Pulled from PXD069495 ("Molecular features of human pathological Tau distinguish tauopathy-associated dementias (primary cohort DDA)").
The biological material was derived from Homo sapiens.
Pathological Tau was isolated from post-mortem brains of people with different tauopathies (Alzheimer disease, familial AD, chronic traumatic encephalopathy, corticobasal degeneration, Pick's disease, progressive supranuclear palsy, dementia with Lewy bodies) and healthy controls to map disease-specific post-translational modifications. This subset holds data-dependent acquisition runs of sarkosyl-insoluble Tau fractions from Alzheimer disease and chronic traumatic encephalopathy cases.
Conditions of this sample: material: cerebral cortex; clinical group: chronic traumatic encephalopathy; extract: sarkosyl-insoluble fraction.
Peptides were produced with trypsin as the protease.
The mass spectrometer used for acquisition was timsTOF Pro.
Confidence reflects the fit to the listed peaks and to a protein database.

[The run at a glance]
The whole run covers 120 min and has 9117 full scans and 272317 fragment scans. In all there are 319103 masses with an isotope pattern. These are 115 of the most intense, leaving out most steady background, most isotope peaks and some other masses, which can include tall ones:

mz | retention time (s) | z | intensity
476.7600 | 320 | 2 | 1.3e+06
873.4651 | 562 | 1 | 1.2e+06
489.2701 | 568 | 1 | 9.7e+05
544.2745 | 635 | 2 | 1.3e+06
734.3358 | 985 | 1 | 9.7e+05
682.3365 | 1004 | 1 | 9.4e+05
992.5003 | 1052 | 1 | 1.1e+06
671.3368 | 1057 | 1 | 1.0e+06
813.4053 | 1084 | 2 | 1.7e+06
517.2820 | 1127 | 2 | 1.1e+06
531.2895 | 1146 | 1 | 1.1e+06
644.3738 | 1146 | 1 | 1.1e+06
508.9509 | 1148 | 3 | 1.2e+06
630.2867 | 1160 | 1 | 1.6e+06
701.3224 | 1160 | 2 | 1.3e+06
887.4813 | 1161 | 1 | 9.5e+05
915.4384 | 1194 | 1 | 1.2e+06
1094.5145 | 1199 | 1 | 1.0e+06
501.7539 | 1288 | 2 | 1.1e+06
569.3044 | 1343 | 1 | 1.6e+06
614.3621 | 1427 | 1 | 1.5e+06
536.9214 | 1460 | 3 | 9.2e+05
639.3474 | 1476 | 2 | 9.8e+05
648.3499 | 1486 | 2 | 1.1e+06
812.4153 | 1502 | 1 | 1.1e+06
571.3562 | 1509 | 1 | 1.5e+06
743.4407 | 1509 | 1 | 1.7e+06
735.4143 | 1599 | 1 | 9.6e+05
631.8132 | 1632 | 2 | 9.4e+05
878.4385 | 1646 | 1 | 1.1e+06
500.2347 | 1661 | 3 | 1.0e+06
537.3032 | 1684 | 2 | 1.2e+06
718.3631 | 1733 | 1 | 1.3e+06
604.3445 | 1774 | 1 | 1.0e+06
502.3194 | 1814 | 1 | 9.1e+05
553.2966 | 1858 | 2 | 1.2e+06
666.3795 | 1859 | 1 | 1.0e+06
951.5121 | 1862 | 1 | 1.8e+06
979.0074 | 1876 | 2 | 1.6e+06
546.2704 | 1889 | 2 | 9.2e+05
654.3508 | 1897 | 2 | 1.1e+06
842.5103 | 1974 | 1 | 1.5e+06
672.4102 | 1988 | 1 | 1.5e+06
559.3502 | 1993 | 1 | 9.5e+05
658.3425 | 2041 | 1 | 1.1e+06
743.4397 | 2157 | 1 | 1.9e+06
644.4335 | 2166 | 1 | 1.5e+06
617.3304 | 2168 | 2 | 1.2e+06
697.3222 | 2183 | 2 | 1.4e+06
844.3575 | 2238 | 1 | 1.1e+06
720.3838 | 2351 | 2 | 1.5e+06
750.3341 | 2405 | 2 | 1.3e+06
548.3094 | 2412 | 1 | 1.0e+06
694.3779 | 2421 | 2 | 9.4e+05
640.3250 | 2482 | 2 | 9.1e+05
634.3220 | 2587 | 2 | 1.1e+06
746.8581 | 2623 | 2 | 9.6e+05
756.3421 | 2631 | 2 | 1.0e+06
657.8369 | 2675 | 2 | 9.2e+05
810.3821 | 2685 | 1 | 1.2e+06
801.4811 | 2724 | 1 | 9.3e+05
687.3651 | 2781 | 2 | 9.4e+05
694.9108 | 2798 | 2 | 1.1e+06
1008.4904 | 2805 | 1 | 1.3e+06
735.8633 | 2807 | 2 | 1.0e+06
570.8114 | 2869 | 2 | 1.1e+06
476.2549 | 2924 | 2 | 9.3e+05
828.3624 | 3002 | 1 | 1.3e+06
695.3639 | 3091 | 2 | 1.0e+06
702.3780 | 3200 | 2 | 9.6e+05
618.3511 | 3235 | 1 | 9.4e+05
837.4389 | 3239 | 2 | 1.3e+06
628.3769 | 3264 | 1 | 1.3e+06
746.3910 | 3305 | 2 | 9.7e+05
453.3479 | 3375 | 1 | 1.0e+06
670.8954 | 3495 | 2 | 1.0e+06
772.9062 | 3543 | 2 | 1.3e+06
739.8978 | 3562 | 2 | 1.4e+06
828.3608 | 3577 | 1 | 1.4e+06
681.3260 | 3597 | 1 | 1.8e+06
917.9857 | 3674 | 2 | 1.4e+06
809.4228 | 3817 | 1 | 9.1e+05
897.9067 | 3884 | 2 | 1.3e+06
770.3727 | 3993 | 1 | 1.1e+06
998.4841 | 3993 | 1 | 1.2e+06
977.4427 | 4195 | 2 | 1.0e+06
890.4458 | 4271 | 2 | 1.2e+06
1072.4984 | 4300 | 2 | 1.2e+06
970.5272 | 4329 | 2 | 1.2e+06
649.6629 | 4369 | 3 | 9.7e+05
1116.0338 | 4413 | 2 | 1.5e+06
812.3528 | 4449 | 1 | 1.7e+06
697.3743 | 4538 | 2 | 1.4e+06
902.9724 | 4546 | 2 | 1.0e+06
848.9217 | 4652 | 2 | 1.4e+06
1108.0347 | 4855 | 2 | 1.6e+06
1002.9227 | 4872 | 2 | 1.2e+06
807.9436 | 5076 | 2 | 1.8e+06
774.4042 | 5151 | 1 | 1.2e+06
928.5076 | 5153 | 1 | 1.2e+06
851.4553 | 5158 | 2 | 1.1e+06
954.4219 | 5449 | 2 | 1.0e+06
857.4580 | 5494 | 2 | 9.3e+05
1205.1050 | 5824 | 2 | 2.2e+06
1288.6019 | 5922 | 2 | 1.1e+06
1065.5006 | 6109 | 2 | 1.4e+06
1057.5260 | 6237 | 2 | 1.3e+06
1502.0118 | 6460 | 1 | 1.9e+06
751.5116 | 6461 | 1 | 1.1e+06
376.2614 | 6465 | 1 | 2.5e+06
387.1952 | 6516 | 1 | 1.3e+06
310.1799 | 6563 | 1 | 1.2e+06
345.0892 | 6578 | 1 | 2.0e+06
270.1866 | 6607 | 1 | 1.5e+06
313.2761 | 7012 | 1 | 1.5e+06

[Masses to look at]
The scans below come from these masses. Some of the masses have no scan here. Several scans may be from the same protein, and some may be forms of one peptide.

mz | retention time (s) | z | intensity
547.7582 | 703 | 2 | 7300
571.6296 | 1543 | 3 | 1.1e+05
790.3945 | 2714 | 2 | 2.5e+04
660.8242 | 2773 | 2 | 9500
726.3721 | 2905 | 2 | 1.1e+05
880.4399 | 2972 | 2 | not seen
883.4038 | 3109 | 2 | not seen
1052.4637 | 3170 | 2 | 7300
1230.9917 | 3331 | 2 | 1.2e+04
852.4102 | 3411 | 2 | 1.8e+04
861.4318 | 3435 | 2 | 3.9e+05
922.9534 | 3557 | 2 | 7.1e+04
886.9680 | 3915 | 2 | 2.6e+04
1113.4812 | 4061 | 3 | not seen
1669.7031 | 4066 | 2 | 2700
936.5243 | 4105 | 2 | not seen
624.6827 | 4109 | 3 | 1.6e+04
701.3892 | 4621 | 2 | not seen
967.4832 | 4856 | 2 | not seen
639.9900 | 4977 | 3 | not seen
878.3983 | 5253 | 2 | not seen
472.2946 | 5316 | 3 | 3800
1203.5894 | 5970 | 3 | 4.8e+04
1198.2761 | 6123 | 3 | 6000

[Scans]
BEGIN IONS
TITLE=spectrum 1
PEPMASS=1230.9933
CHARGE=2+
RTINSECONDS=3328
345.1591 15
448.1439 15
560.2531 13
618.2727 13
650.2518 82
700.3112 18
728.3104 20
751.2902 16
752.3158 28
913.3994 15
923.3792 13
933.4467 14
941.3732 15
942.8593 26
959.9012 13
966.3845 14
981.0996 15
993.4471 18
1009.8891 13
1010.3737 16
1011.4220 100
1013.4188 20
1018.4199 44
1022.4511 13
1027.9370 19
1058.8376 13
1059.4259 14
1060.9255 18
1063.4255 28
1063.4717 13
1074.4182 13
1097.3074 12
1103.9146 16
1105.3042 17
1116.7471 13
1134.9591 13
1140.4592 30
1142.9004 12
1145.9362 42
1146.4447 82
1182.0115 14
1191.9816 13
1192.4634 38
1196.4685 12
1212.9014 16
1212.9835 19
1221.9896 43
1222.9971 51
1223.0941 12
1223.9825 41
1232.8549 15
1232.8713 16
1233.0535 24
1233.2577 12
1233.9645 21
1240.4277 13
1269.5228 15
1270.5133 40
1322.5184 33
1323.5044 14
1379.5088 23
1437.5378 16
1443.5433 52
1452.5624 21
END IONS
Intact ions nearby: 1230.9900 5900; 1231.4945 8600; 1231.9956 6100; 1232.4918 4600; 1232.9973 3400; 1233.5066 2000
First choice: GLC[Propionamide]VDGEC[Propionamide]VC[Propionamide]EEPYTGEDC[Propionamide]R, 90%
Protein: Tenascin-R (TNR, Q92752)
Fragment ions:
345.1591 b3
650.2518 y5
751.2902 y6
942.8593 y15-18^2+
1011.4220 y8
1018.4199 b9
1140.4592 y9
1145.9362 y18^2+
1146.4447 y18^2+ isotope
1192.4634 b10
1221.9896 precursor-18^2+
1269.5228 y10
1443.5433 y11

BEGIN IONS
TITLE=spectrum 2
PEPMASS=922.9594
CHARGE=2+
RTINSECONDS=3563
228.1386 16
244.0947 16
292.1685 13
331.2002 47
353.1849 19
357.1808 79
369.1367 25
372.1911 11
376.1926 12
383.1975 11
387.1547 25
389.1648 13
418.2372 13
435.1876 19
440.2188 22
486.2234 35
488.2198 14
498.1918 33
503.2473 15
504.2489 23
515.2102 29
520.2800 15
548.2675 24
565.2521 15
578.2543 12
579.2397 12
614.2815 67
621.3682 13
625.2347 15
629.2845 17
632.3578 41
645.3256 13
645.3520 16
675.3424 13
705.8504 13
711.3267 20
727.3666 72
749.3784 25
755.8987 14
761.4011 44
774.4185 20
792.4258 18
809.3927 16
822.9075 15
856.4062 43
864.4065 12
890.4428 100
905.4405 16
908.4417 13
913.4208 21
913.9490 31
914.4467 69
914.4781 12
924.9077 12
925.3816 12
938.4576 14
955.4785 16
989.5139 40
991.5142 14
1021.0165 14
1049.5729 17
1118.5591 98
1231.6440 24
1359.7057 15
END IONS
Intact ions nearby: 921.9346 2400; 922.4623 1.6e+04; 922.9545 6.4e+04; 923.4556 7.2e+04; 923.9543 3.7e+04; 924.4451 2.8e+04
First choice: VQEEQIEVEETIEAAK, 99%
Protein: Neurofilament light polypeptide (NEFL, P07196)
Fragment ions:
228.1386 b2
357.1808 b3
387.1547 internal QEE
418.2372 y4
486.2234 b4
515.2102 internal QEEQ
614.2815 b5
632.3578 y6
727.3666 b6
761.4011 y7
809.3927 y14^2+
856.4062 b7
864.4065 y15-18^2+
890.4428 y8
913.9490 precursor-18^2+
914.4467 precursor-17^2+
938.4576 b8-17
955.4785 b8
989.5139 y9
1118.5591 y10
1231.6440 y11
1359.7057 y12

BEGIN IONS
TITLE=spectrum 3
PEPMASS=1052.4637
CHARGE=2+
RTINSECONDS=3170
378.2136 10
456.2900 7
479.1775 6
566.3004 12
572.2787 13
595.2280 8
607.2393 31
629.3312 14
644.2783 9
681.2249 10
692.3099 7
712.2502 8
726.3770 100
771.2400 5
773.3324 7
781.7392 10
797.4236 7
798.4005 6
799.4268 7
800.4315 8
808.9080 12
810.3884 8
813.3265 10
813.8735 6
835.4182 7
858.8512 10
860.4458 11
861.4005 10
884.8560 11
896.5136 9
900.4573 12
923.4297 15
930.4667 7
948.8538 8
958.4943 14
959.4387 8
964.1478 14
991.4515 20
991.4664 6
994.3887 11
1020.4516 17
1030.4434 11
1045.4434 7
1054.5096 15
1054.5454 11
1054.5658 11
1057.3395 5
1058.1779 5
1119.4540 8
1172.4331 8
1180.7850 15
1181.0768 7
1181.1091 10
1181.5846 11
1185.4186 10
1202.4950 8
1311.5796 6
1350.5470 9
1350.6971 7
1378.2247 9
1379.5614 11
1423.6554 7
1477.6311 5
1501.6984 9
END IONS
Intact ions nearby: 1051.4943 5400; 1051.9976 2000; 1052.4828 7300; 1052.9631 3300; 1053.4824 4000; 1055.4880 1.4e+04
First choice: EEGYQGPDC[Propionamide]SAVAPPEDLR, 90%
Protein: Tenascin-R (TNR, Q92752)
Fragment ions:
479.1775 b4
607.2393 b5
629.3312 y5
644.2783 internal PDC[Propionamide]SAV
726.3770 y6
797.4236 y7
923.4297 y17^2+
1054.5454 y10
1423.6554 y13-17

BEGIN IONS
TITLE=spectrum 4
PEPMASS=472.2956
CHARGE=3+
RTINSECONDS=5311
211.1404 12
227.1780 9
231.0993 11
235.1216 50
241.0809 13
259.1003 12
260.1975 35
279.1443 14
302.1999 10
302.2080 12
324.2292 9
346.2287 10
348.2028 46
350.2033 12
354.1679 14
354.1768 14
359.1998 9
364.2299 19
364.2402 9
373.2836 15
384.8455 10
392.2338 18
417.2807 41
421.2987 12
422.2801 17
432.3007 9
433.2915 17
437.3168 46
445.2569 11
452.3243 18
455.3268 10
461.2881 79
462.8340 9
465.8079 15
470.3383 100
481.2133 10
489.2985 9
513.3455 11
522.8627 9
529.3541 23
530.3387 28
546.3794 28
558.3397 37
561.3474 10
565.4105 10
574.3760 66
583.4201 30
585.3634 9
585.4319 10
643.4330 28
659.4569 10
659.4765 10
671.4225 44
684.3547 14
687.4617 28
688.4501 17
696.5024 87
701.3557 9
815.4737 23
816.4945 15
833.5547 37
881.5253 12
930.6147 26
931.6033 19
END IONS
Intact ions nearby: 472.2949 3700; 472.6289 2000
First choice: EELLPHLLPLLK, 99%
Protein: Transportin-2 (TNPO2, O14787)
Fragment ions:
231.0993 a2
241.0809 b2-18
260.1975 y2
324.2292 internal LLP
348.2028 internal LPH
354.1679 b3-18
373.2836 y3
417.2807 y7^2+
452.3243 y4-18
461.2881 internal LLPH
465.8079 y8^2+
470.3383 y4
558.3397 internal PHLLP
583.4201 y5
671.4225 internal PHLLPL
696.5024 y6
701.3557 b6-18
833.5547 y7
930.6147 y8

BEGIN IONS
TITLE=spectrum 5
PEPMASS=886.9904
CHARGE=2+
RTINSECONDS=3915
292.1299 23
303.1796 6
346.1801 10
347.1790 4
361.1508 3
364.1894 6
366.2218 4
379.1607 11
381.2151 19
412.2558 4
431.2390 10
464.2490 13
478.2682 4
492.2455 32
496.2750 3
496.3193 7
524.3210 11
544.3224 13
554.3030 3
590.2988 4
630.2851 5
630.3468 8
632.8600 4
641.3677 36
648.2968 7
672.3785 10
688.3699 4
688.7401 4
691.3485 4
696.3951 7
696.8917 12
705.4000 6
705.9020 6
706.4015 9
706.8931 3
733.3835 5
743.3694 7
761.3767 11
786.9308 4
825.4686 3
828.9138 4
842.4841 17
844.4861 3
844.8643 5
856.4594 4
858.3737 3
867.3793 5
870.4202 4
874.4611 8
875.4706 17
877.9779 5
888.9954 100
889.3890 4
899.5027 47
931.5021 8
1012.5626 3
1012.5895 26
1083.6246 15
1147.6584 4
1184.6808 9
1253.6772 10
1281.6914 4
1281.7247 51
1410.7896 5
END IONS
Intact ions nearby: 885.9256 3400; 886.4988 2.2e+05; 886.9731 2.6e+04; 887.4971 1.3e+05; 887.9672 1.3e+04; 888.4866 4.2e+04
First choice: ISYQPTALGGLQLQQR, 99%
Protein: Tenascin-R (TNR, Q92752)
Fragment ions:
292.1299 internal YQ
303.1796 y2
346.1801 b3-18
361.1508 internal SYQ-18
364.1894 b3
379.1607 internal SYQ
412.2558 internal GLQL
431.2390 y3
464.2490 a4
492.2455 b4
544.3224 y4
632.8600 y12-17^2+
641.3677 y12^2+
672.3785 y5
696.3951 y13-18^2+
696.8917 y13-17^2+
705.4000 y13^2+
705.9020 y13^2+ isotope
706.4015 y13^2+ 2nd isotope
733.3835 a7
743.3694 b7-18
761.3767 b7
786.9308 y14^2+
825.4686 y7-17
842.4841 y7
856.4594 b8-18
874.4611 b8
877.9779 precursor-18^2+
899.5027 y8
931.5021 b9
1012.5895 y9
1083.6246 y10
1184.6808 y11
1281.7247 y12

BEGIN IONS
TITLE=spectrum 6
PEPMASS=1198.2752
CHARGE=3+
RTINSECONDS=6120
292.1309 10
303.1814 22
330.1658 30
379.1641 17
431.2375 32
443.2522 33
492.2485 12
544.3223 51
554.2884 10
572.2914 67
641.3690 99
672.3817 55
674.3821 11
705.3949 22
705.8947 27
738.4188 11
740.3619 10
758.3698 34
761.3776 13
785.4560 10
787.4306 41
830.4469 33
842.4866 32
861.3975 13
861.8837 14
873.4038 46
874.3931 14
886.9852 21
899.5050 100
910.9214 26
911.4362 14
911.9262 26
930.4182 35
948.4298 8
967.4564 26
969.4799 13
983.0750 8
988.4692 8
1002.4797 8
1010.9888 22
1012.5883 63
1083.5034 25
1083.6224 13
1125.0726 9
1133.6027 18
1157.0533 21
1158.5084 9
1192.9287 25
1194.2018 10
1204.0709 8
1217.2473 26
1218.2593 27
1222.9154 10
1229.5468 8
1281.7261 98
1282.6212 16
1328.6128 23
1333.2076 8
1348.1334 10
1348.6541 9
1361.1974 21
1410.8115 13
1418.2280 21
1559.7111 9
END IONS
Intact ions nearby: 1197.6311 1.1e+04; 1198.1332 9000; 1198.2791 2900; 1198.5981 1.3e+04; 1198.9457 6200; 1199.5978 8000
Relative to scan 5, this peptide measures about 1819.84 Da heavier. The peaks in common include that scan's y5, y7, y8, y9, y10, y12, y12^2+ and y13^2+.
First choice: SIELEWDGPMAVTEYVISYQPTALGGLQLQQR, 99%
Protein: Tenascin-R (TNR, Q92752)
Fragment ions:
292.1309 internal YQ
303.1814 y2
330.1658 b3
379.1641 internal SYQ
431.2375 y3
443.2522 b4
492.2485 internal ISYQ
544.3223 y4
554.2884 b5-18
572.2914 b5
641.3690 y12^2+
672.3817 y5
705.3949 y13^2+
705.8947 y13^2+ isotope
740.3619 b6-18
758.3698 b6
785.4560 y6
830.4469 y15^2+
842.4866 y7
873.4038 b7
886.9852 y16^2+
899.5050 y8
930.4182 b8
1012.5883 y9
1083.6224 y10
1158.5084 b10
1229.5468 b11
1281.7261 y12
1328.6128 b12
1418.2280 y26^2+

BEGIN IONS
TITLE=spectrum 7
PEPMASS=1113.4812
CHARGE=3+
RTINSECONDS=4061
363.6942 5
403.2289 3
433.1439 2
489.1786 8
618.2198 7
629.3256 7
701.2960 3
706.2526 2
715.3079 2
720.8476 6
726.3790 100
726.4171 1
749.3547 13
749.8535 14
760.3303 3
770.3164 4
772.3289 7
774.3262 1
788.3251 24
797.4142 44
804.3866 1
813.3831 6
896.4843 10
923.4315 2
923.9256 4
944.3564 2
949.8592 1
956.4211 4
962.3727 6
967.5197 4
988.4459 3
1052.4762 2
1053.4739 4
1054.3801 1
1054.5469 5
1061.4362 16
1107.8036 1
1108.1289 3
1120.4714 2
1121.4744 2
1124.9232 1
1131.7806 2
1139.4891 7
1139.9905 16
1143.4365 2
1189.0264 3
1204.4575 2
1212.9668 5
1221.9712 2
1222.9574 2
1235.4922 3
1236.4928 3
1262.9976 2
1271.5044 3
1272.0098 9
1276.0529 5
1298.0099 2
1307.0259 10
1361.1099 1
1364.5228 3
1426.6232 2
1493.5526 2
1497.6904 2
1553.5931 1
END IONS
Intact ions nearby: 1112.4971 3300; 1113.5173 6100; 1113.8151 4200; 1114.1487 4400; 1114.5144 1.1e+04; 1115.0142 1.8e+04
Relative to scan 3, the neutral mass is about 1234.51 Da heavier. Recurring here: that scan's y5, y6, y7, y10 and y17^2+.
First choice: GQC[Propionamide]EEGLC[Propionamide]VC[Propionamide]EEGYQGPDC[Propionamide]SAVAPPEDLR, 99%
Protein: Tenascin-R (TNR, Q92752)
Fragment ions:
363.6942 y6^2+
403.2289 y3
489.1786 b4
618.2198 b5
629.3256 y5
720.8476 y13^2+
726.3790 y6
749.3547 y14^2+
749.8535 y14^2+ isotope
760.3303 a7
770.3164 b7-18
788.3251 b7
797.4142 y7
804.3866 y15-18^2+
813.3831 y15^2+
896.4843 y8
923.4315 y17^2+
923.9256 y17^2+ isotope
944.3564 b8-18
962.3727 b8
967.5197 y9
1052.4762 y19^2+
1054.5469 y10
1061.4362 b9
1107.8036 precursor-17^3+
1108.1289 precursor-17^3+ isotope
1139.4891 y20^2+
1139.9905 y20^2+ isotope
1189.0264 y21^2+
1235.4922 b10
1236.4928 b10 isotope
1276.0529 y22^2+
1361.1099 y24^2+
1364.5228 b11
1493.5526 b12
1497.6904 y14

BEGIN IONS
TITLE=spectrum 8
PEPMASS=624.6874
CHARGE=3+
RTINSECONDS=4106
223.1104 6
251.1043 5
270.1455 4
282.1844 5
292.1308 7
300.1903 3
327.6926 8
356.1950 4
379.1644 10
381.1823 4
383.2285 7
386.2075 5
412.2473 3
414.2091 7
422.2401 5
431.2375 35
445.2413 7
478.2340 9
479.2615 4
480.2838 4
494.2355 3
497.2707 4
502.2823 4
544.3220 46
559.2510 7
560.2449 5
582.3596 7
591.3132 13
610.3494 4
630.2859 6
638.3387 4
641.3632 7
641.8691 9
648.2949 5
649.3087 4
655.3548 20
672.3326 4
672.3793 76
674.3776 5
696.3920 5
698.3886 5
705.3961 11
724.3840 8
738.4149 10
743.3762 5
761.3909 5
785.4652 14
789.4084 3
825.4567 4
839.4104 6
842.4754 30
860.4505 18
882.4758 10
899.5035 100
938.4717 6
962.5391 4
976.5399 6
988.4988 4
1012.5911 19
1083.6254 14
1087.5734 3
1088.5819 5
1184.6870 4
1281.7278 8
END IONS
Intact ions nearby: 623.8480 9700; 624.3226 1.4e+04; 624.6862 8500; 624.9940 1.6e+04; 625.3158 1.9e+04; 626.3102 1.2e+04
Compared with scan 5, this peptide measures about 99.07 Da heavier. The peaks in common include that scan's y7, y8, y9, y10, y11, y12, y12^2+ and y13^2+. Shifted by that mass: scan 5's b4 to 591.3132 (b5 here), b7 to 860.4505 (b8 here).
First choice: VISYQPTALGGLQLQQR, 99%
Protein: Tenascin-R (TNR, Q92752)
Fragment ions:
251.1043 internal SY
270.1455 internal PTA
282.1844 b3-18
292.1308 internal YQ
300.1903 b3
356.1950 internal GGLQ
383.2285 internal PTAL
414.2091 y3-17
431.2375 y3
445.2413 b4-18
497.2707 internal PTALGG
544.3220 y4
591.3132 b5
641.3632 y12^2+
641.8691 y12^2+ isotope
655.3548 y5-17
672.3793 y5
696.3920 y13-18^2+
705.3961 y13^2+
785.4652 y6
789.4084 b7
825.4567 y7-17
842.4754 y7
860.4505 b8
882.4758 y8-17
899.5035 y8
1012.5911 y9
1083.6254 y10
1087.5734 b11
1184.6870 y11
1281.7278 y12

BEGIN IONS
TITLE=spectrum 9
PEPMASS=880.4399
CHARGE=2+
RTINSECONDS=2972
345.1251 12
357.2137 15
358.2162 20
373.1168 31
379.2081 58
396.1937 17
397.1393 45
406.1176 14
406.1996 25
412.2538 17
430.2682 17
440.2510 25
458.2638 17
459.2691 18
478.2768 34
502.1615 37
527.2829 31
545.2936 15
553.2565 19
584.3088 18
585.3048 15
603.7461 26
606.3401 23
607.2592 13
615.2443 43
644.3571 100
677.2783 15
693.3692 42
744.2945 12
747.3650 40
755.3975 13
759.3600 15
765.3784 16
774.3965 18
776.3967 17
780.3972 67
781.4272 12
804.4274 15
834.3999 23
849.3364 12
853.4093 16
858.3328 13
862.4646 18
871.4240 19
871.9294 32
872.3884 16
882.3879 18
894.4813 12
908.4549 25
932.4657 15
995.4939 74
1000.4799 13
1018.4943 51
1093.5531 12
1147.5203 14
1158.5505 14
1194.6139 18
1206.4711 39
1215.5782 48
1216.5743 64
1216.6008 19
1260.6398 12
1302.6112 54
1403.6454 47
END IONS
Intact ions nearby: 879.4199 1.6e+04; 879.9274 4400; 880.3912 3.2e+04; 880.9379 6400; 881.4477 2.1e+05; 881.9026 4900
First choice: VGSITSGYSQSSQVFGR, 99%
Protein: Neurofilament light polypeptide (NEFL, P07196)
Fragment ions:
357.2137 b4
379.2081 y3
430.2682 a5
440.2510 b5-18
458.2638 b5
478.2768 y4
527.2829 b6-18
545.2936 b6
584.3088 b7-18
606.3401 y5
693.3692 y6
747.3650 b8-18
765.3784 b8
780.3972 y7
834.3999 b9-18
871.4240 precursor-18^2+
871.9294 precursor-17^2+
908.4549 y8
995.4939 y9
1158.5505 y10
1215.5782 y11
1216.5743 y11 isotope
1302.6112 y12
1403.6454 y13

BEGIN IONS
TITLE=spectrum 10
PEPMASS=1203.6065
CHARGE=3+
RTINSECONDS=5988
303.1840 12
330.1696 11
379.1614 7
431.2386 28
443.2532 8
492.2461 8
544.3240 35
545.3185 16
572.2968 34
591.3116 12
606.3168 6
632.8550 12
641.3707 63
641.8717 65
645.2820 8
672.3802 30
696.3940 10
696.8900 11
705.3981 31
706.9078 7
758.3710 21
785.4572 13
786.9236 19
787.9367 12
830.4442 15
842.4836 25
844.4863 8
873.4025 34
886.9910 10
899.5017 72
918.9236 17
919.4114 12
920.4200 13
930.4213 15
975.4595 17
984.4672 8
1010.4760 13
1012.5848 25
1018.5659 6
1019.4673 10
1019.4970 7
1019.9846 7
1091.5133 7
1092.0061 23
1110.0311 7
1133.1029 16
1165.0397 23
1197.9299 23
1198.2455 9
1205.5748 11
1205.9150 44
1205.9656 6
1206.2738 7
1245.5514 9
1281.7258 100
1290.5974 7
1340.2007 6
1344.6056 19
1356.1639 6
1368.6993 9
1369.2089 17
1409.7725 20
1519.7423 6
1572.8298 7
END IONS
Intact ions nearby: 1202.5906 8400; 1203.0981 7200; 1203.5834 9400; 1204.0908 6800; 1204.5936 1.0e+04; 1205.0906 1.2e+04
Relative to scan 6, this peptide measures about 15.99 Da heavier. Recurring here: that scan's y7, y8, y9, y12, y12^2+, y13^2+, y15^2+ and y16^2+. Moved by the same mass: that scan's b11 to 1245.5514, b12 to 1344.6056.
First choice: SIELEWDGPM[Oxidation]AVTEYVISYQPTALGGLQLQQR, 99%
Protein: Tenascin-R (TNR, Q92752)
Fragment ions:
330.1696 b3
379.1614 internal SYQ
431.2386 y3
443.2532 b4
492.2461 internal ISYQ
544.3240 y4
572.2968 b5
632.8550 y12-17^2+
641.3707 y12^2+
641.8717 y12^2+ isotope
672.3802 y5
696.3940 y13-18^2+
696.8900 y13-17^2+
705.3981 y13^2+
758.3710 b6
785.4572 y6
786.9236 y14^2+
830.4442 y15^2+
842.4836 y7
873.4025 b7
886.9910 y16^2+
899.5017 y8
930.4213 b8
1012.5848 y9
1133.1029 y20^2+
1197.9299 precursor-17^3+
1245.5514 b11
1281.7258 y12
1340.2007 y24^2+
1344.6056 b12
1368.6993 y25^2+
1369.2089 y25^2+ isotope
1409.7725 y13
1572.8298 y14

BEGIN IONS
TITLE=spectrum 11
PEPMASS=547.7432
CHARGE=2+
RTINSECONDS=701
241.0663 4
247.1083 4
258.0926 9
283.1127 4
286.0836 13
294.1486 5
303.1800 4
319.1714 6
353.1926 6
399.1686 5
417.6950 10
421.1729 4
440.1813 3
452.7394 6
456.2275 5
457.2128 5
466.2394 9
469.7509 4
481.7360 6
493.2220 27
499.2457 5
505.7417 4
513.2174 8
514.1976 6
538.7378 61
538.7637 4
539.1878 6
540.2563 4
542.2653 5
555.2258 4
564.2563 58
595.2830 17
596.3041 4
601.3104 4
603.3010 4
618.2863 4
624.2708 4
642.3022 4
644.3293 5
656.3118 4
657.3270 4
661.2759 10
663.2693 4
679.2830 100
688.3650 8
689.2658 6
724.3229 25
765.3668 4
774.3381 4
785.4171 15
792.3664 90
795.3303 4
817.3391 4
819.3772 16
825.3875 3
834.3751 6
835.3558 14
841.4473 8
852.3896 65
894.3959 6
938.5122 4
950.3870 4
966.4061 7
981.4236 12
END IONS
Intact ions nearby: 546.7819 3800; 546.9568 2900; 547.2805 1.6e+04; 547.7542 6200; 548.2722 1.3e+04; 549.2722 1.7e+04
First choice: QC[Propionamide]LN[Deamidated]AC[Propionamide]SGR, 99%
Protein: Tenascin-R (TNR, Q92752)
Fragment ions:
247.1083 y4^2+
286.0836 b2-17
319.1714 y3
399.1686 b3-17
493.2220 y4
513.2174 b4-18
514.1976 b4-17
538.7378 precursor-18^2+
564.2563 y5
661.2759 y6-18
679.2830 y6
792.3664 y7
966.4061 y8

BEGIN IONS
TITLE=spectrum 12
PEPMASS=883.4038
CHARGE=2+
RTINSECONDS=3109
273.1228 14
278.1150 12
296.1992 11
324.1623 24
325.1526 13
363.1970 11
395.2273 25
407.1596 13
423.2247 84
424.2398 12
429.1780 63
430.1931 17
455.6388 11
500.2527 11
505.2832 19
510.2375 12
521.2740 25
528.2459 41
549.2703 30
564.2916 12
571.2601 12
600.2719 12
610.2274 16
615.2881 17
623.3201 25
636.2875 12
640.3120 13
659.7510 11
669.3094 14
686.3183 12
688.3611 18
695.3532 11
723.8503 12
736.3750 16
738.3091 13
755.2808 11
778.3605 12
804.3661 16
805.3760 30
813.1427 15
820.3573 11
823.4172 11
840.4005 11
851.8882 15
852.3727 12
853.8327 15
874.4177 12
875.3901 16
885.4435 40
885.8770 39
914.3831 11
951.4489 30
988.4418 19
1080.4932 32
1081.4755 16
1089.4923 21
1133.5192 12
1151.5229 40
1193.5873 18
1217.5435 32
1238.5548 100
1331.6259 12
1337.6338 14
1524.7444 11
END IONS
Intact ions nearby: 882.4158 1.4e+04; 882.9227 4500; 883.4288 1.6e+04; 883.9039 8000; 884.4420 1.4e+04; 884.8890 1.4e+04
First choice: SAYGGLQTS[Formyl]SYLM[Oxidation]STR, 35%; or SAYGGLQTSS[Formyl]YLM[Oxidation]STR, 5%; or something unlisted, 60%
The peaks do not settle the modification site.
Protein: Neurofilament light polypeptide (NEFL, P07196), if the peptide is right
Fragment ions for the leading candidate:
278.1150 internal YGG
363.1970 y3
510.2375 y4
521.2740 a6
549.2703 b6
600.2719 y10-18^2+
623.3201 y5
778.3605 b8
804.3661 y14^2+
874.4177 precursor-18^2+
875.3901 b9-18
988.4418 y8
1089.4923 y9
1217.5435 y10
1238.5548 b12-18

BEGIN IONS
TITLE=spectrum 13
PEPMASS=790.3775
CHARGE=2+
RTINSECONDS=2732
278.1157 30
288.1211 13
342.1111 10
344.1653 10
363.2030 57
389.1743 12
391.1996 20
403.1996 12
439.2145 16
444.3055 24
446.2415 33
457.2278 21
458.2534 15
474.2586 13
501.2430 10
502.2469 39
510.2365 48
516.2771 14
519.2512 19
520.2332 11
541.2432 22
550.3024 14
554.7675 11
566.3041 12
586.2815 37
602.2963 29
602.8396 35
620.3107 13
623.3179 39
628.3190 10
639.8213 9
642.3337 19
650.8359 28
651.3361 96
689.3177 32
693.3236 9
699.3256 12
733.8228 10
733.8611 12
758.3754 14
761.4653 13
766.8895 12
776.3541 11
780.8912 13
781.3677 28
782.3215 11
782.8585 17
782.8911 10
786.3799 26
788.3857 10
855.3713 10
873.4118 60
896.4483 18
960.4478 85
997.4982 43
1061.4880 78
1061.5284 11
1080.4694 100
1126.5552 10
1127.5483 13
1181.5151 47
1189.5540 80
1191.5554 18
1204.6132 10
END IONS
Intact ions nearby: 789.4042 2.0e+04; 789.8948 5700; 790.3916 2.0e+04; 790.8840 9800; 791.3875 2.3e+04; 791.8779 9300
First choice: YGGLQTSSYLM[Oxidation]STR, 99%
Protein: Neurofilament light polypeptide (NEFL, P07196)
Fragment ions:
278.1157 b3
363.2030 y3
391.1996 b4
501.2430 b5-18
510.2365 y4
519.2512 b5
586.2815 y10-18^2+
602.2963 b6-18
620.3107 b6
623.3179 y5
689.3177 b7-18
758.3754 precursor-64^2+
776.3541 b8-18
781.3677 precursor-18^2+
786.3799 y6
873.4118 y7
896.4483 y8-64
960.4478 y8
997.4982 y9-64
1061.4880 y9
1189.5540 y10

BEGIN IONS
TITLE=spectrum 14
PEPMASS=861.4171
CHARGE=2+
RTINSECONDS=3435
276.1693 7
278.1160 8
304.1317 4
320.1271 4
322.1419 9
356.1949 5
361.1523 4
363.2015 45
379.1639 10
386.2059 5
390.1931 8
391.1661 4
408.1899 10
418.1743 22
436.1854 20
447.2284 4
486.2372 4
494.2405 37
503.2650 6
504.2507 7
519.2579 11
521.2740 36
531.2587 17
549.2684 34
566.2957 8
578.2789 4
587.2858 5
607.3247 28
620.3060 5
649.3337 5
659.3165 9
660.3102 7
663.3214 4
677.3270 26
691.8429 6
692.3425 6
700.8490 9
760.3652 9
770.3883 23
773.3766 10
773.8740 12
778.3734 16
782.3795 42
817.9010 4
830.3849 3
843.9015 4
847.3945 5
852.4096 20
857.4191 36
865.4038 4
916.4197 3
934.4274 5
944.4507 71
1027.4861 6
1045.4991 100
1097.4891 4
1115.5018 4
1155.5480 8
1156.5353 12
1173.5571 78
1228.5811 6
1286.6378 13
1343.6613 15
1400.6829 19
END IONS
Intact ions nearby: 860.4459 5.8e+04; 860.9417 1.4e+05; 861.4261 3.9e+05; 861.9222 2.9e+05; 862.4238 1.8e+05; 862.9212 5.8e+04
First choice: SAYGGLQTSSYLMSTR, 99%
Protein: Neurofilament light polypeptide (NEFL, P07196)
Fragment ions:
276.1693 y2
278.1160 internal YGG
304.1317 b3-18
320.1271 internal MST
322.1419 b3
356.1949 internal GGLQ
361.1523 b4-18
363.2015 y3
379.1639 b4
408.1899 a5
418.1743 b5-18
436.1854 b5
494.2405 y4
521.2740 a6
531.2587 b6-18
549.2684 b6
578.2789 y10-18^2+
587.2858 y10^2+
607.3247 y5
649.3337 a7
659.3165 b7-18
660.3102 b7-17
663.3214 y12-18^2+
677.3270 b7
691.8429 y13-18^2+
692.3425 y13-17^2+
700.8490 y13^2+
760.3652 b8-18
770.3883 y6
773.3766 y14-18^2+
773.8740 y14-17^2+
778.3734 b8
782.3795 y14^2+
817.9010 y15^2+
847.3945 b9-18
852.4096 precursor-18^2+
857.4191 y7
865.4038 b9
934.4274 b10-18
944.4507 y8
1027.4861 y9-18
1045.4991 y9
1097.4891 b11-18
1115.5018 b11
1155.5480 y10-18
1156.5353 y10-17
1173.5571 y10
1228.5811 b12
1286.6378 y11
1343.6613 y12
1400.6829 y13

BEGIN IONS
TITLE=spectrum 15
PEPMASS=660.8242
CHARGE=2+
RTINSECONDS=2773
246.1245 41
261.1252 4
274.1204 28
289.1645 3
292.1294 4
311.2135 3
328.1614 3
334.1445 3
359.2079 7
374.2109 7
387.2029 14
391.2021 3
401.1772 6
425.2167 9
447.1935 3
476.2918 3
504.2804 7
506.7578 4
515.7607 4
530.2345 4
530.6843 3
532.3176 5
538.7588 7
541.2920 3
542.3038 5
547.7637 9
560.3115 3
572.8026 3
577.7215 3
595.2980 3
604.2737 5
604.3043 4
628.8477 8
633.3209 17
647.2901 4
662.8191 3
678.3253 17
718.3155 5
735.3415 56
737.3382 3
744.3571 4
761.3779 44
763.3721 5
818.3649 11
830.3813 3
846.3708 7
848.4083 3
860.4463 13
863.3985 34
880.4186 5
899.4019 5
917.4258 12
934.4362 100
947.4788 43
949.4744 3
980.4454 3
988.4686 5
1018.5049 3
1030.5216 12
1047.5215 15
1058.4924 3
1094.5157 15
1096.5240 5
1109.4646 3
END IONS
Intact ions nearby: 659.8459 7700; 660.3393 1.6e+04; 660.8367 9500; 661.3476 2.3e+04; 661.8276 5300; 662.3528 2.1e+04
First choice: MAALAQEDGWTK, 99%
Protein: Rap guanine nucleotide exchange factor 3 (RAPGEF3, O95398)
Fragment ions:
246.1245 a3
274.1204 b3
387.2029 b4
515.7607 y9-17^2+
595.2980 y11^2+
718.3155 y6-17
735.3415 y6
830.3813 b8
846.3708 y7-17
863.3985 y7
917.4258 y8-17
934.4362 y8
1047.5215 y9

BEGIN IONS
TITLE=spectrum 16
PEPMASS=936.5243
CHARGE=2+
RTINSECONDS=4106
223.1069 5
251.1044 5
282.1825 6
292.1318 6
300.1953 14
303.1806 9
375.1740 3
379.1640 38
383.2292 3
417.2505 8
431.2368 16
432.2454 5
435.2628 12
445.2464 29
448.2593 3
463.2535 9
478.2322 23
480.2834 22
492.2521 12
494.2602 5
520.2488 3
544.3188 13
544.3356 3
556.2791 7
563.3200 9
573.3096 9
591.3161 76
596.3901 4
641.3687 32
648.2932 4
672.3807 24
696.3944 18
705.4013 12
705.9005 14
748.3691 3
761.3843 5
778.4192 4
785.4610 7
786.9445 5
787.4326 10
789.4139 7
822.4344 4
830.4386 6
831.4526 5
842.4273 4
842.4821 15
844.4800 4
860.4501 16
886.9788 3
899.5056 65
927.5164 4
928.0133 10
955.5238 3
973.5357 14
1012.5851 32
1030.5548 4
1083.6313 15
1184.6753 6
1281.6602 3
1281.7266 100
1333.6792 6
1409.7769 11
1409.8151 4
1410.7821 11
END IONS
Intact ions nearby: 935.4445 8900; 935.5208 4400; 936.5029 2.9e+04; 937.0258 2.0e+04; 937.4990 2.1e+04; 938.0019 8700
The same neutral mass as scan 8, at another charge and at about the same time. The peaks in common include that scan's y7, y8, y9, y10, y11, y12, y12^2+ and y13^2+.
First choice: VISYQPTALGGLQLQQR, 99%
Protein: Tenascin-R (TNR, Q92752)
Fragment ions:
223.1069 internal SY-28
251.1044 internal SY
282.1825 b3-18
292.1318 internal YQ
300.1953 b3
303.1806 y2
379.1640 internal SYQ
383.2292 internal PTAL
431.2368 y3
435.2628 a4
445.2464 b4-18
463.2535 b4
544.3188 y4
563.3200 a5
573.3096 b5-18
591.3161 b5
641.3687 y12^2+
672.3807 y5
696.3944 y13-18^2+
705.4013 y13^2+
705.9005 y13^2+ isotope
778.4192 y14-17^2+
785.4610 y6
789.4139 b7
830.4386 y15^2+
842.4273 b8-18
842.4821 y7
860.4501 b8
886.9788 y16^2+
899.5056 y8
927.5164 precursor-18^2+
928.0133 precursor-17^2+
955.5238 b9-18
973.5357 b9
1012.5851 y9
1030.5548 b10
1083.6313 y10
1184.6753 y11
1281.7266 y12
1409.7769 y13
1410.7821 y13 isotope

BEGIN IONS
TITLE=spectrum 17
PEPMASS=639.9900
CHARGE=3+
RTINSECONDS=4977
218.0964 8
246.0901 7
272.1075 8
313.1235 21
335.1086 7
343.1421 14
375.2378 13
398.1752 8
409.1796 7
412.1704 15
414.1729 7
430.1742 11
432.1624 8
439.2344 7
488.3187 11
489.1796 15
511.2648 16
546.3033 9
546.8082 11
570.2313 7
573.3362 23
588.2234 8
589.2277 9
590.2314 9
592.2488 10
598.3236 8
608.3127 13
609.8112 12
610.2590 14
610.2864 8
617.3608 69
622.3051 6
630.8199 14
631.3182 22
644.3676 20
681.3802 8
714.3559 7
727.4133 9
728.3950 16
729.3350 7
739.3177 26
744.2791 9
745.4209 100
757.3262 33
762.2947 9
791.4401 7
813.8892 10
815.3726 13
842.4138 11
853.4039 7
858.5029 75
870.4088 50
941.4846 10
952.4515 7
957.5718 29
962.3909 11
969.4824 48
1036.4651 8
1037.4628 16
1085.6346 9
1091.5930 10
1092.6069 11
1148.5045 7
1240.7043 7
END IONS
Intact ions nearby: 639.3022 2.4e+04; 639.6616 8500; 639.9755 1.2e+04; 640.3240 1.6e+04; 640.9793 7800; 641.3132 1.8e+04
First choice: AC[Propionamide]PC[Propionamide]ASSAQVLQELLSR, 99%
Protein: Tenascin-R (TNR, Q92752)
Fragment ions:
218.0964 a2
246.0901 b2
343.1421 b3
375.2378 y3
430.1742 internal PC[Propionamide]AS
488.3187 y4
588.2234 b5
617.3608 y5
727.4133 y6-18
728.3950 y6-17
744.2791 b7-18
745.4209 y6
762.2947 b7
858.5029 y7
957.5718 y8
1085.6346 y9

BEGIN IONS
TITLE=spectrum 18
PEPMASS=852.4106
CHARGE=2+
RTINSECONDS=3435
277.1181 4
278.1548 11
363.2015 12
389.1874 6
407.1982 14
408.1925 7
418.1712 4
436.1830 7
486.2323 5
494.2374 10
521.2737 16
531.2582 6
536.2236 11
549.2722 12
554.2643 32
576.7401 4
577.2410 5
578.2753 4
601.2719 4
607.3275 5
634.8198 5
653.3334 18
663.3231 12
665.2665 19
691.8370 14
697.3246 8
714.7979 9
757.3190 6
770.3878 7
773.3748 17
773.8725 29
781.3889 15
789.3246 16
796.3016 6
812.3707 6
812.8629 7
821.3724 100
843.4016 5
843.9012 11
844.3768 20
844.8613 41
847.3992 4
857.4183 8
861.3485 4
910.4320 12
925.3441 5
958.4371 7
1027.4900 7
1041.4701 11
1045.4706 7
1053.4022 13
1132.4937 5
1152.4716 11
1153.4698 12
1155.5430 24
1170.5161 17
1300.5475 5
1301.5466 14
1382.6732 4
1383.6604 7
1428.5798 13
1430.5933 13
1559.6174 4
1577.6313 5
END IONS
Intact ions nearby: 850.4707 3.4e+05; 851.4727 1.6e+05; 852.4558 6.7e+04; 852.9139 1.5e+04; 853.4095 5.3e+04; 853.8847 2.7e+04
Relative to scan 14, this peptide measures about 18.01 Da lighter. Shared peaks include scan 14's b5, b6, y3, y4, y5, y6 and y7. Moved by the same mass, divided by the ion's charge: that scan's b9 to 847.3992, y9 to 1027.4900, y10 to 1155.5430, y10^2+ to 578.2753, y13 to 1382.6732.
First choice: SAYGGLQT[Dehydrated]SSYLMSTR, 50%; or SAYGGLQTS[Dehydrated]SYLMSTR, 35%
The peaks do not settle the modification site.
Protein: Neurofilament light polypeptide (NEFL, P07196)
Fragment ions for the leading candidate:
363.2015 y3
408.1925 internal YLM
418.1712 b5-18
436.1830 b5
494.2374 y4
521.2737 a6
531.2582 b6-18
549.2722 b6
578.2753 y10^2+
607.3275 y5
634.8198 y11^2+
663.3231 y12^2+
691.8370 y13^2+
770.3878 y6
773.3748 y14^2+
773.8725 y14^2+ isotope
843.4016 precursor-18^2+
843.9012 precursor-17^2+
847.3992 b9
857.4183 y7
1027.4900 y9
1155.5430 y10
1382.6732 y13

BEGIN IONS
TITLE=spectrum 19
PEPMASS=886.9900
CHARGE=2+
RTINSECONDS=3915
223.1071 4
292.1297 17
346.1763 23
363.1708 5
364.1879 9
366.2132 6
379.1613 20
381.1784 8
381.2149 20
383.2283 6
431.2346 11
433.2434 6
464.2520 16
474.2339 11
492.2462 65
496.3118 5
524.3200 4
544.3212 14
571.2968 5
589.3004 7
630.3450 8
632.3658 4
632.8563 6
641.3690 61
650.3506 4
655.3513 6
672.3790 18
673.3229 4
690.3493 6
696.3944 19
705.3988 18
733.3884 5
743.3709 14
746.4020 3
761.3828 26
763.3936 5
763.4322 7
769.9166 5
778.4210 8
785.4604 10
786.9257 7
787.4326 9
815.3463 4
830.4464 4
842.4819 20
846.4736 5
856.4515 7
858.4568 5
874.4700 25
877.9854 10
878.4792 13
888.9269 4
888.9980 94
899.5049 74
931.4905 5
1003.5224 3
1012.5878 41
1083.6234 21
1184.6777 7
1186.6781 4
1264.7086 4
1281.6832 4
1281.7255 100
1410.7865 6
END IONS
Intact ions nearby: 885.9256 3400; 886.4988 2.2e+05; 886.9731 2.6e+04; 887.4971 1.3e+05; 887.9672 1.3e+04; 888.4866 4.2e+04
Same precursor as scan 5 and at about the same time. Recurring here: that scan's y8, y9, y10, y11, y12, y12^2+, y13^2+ and y14^2+.
First choice: ISYQPTALGGLQLQQR, 99%
Protein: Tenascin-R (TNR, Q92752)
Fragment ions:
292.1297 internal YQ
346.1763 b3-18
364.1879 b3
379.1613 internal SYQ
383.2283 internal PTAL
431.2346 y3
464.2520 a4
474.2339 b4-18
492.2462 b4
544.3212 y4
571.2968 b5-18
589.3004 b5
632.3658 y12-18^2+
632.8563 y12-17^2+
641.3690 y12^2+
655.3513 y5-17
672.3790 y5
673.3229 b6-17
690.3493 b6
696.3944 y13-18^2+
705.3988 y13^2+
733.3884 a7
743.3709 b7-18
761.3828 b7
778.4210 y14-17^2+
785.4604 y6
786.9257 y14^2+
787.4326 y14^2+ isotope
830.4464 y15^2+
842.4819 y7
846.4736 a8
856.4515 b8-18
874.4700 b8
877.9854 precursor-18^2+
878.4792 precursor-17^2+
899.5049 y8
931.4905 b9
1012.5878 y9
1083.6234 y10
1184.6777 y11
1264.7086 y12-17
1281.7255 y12

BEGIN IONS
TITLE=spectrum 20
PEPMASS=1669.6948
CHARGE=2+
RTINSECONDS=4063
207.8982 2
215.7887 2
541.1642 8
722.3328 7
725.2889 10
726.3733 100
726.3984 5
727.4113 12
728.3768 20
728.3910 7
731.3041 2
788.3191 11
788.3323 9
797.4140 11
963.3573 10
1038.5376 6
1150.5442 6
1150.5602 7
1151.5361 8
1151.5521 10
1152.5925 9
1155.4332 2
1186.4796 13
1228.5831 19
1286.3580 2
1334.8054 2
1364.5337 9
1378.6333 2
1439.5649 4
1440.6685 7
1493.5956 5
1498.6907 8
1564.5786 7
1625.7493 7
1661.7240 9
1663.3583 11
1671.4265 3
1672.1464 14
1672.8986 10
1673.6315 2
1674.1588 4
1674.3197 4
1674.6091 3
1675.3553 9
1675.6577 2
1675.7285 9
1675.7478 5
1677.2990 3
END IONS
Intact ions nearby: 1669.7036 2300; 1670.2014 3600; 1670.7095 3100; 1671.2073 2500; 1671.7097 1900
Same neutral mass as scan 7, at another charge and at about the same time. Recurring here: scan 7's b7, b11, y6 and y7.
First choice: GQC[Propionamide]EEGLC[Propionamide]VC[Propionamide]EEGYQGPDC[Propionamide]SAVAPPEDLR, 90%
Protein: Tenascin-R (TNR, Q92752)
Fragment ions:
726.3733 y6
788.3191 b7
797.4140 y7
1228.5831 y11
1364.5337 b11
1440.6685 y13
1625.7493 y15

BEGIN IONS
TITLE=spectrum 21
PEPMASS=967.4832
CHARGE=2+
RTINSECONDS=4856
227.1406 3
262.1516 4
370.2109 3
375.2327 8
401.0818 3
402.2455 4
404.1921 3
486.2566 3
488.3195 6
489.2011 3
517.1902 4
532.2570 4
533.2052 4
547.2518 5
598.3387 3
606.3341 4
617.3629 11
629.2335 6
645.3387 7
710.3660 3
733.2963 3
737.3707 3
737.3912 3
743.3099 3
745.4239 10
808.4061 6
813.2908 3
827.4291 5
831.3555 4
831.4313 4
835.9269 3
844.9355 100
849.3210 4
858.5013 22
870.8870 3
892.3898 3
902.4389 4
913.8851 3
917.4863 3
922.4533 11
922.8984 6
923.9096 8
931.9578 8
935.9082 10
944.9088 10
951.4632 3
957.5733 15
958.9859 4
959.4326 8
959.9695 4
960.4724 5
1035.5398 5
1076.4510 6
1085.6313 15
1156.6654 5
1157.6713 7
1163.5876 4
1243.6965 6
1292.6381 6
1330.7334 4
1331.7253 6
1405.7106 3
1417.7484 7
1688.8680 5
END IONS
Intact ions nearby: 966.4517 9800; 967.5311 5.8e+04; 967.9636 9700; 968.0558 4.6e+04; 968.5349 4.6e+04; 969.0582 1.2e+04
First choice: no confident match

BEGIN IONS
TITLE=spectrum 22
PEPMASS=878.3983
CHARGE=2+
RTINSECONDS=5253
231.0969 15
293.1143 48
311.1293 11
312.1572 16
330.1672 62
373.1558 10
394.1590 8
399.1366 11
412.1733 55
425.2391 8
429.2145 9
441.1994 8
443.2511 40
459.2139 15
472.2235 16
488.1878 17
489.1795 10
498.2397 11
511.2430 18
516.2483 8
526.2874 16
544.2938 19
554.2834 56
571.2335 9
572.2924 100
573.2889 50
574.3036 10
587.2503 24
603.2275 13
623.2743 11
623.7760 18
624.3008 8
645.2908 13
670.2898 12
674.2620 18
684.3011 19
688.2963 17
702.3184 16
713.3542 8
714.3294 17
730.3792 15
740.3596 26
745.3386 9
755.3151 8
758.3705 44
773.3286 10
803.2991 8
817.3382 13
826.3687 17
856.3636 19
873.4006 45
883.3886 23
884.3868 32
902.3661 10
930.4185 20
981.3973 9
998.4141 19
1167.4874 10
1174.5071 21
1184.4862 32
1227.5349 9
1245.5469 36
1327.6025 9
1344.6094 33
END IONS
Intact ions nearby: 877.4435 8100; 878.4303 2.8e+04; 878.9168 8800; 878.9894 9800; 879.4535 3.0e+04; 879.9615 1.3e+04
Compared with scan 10, the neutral mass is about 1853.02 Da lighter. Recurring here: scan 10's b3, b4, b5, b6, b7, b8, b11 and b12.
First choice: SIELEWDGPM[Oxidation]AVTEY, 80%; or SIELEWDGP[Oxidation]MAVTEY, 15%
The peaks do not settle the modification site.
Protein: Tenascin-R (TNR, Q92752)
Fragment ions for the leading candidate:
231.0969 internal TE
293.1143 y2-18
311.1293 y2
312.1572 b3-18
330.1672 b3
373.1558 internal GPM[Oxidation]A
394.1590 y3-18
412.1733 y3
425.2391 b4-18
429.2145 internal LEW
443.2511 b4
511.2430 y4
516.2483 internal PM[Oxidation]AVT
554.2834 b5-18
572.2924 b5
645.2908 internal PM[Oxidation]AVTE
730.3792 a6
740.3596 b6-18
758.3705 b6
826.3687 y7
873.4006 b7
883.3886 y8
930.4185 b8
998.4141 y9
1174.5071 b10
1184.4862 y10
1227.5349 b11-18
1245.5469 b11
1344.6094 b12

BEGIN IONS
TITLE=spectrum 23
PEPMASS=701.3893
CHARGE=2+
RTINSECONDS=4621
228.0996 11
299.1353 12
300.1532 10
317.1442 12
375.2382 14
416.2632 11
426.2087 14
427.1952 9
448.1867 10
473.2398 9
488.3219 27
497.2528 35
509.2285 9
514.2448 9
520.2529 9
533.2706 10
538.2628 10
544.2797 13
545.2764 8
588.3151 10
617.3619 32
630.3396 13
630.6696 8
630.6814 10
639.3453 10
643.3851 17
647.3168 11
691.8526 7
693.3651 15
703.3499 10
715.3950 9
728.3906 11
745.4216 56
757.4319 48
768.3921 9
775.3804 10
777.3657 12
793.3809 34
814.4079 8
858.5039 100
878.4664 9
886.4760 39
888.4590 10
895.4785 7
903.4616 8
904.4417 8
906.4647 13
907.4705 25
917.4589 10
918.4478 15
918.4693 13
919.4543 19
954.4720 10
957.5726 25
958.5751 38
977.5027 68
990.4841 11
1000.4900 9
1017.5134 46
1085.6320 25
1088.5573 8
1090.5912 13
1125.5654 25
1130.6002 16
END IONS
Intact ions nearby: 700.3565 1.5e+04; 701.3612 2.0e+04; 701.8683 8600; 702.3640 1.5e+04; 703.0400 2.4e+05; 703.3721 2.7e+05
Compared with scan 17, this peptide measures about 516.18 Da lighter. The peaks in common include scan 17's y3, y4, y5, y6, y7, y8 and y9.
First choice: ASSAQVLQELLSR, 99%
Protein: Tenascin-R (TNR, Q92752)
Fragment ions:
228.0996 b3-18
299.1353 b4-18
317.1442 b4
375.2382 y3
427.1952 b5-18
488.3219 y4
617.3619 y5
639.3453 b7-18
728.3906 y6-17
745.4216 y6
768.3921 b8-17
858.5039 y7
957.5726 y8
1085.6320 y9

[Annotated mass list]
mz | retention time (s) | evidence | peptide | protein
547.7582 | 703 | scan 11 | QC[Propionamide]LN[Deamidated]AC[Propionamide]SGR | TNR
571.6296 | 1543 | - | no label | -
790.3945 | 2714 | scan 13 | YGGLQTSSYLM[Oxidation]STR | NEFL
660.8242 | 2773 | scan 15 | MAALAQEDGWTK | RAPGEF3
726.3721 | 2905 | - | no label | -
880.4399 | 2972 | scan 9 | VGSITSGYSQSSQVFGR | NEFL
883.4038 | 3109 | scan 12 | SAYGGLQTS[Formyl]SYLM[Oxidation]STR (only a guess) | NEFL, if the peptide is right
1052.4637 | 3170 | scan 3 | EEGYQGPDC[Propionamide]SAVAPPEDLR | TNR
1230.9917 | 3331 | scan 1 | GLC[Propionamide]VDGEC[Propionamide]VC[Propionamide]EEPYTGEDC[Propionamide]R | TNR
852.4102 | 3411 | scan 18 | SAYGGLQT[Dehydrated]SSYLMSTR (site uncertain) | NEFL
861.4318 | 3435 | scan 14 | SAYGGLQTSSYLMSTR | NEFL
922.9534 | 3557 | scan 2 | VQEEQIEVEETIEAAK | NEFL
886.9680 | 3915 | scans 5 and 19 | ISYQPTALGGLQLQQR | TNR
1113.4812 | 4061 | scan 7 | GQC[Propionamide]EEGLC[Propionamide]VC[Propionamide]EEGYQGPDC[Propionamide]SAVAPPEDLR | TNR
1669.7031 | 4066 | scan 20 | GQC[Propionamide]EEGLC[Propionamide]VC[Propionamide]EEGYQGPDC[Propionamide]SAVAPPEDLR | TNR
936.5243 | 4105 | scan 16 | VISYQPTALGGLQLQQR | TNR
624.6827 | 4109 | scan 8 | VISYQPTALGGLQLQQR | TNR
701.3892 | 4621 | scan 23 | ASSAQVLQELLSR | TNR
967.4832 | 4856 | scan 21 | no label | -
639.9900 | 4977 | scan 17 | AC[Propionamide]PC[Propionamide]ASSAQVLQELLSR | TNR
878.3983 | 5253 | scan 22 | SIELEWDGPM[Oxidation]AVTEY (site uncertain) | TNR
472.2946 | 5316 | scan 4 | EELLPHLLPLLK | TNPO2
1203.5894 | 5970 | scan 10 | SIELEWDGPM[Oxidation]AVTEYVISYQPTALGGLQLQQR | TNR
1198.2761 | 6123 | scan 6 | SIELEWDGPMAVTEYVISYQPTALGGLQLQQR | TNR

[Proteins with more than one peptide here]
- Scans 1, 3, 5, 6, 7, 8, 10, 11, 16, 17, 19, 20, 22 and 23: 10 peptides of Tenascin-R (TNR, Q92752). These scans cover residues 124-140, 243-262, 296-333 and 341-372 of its 1358 residues.
- Scans 2, 9, 13, 14 and 18: 4 peptides of Neurofilament light polypeptide (NEFL, P07196). These scans cover residues 405-437 and 447-462 of its 543 residues. Scan 12 may belong here too.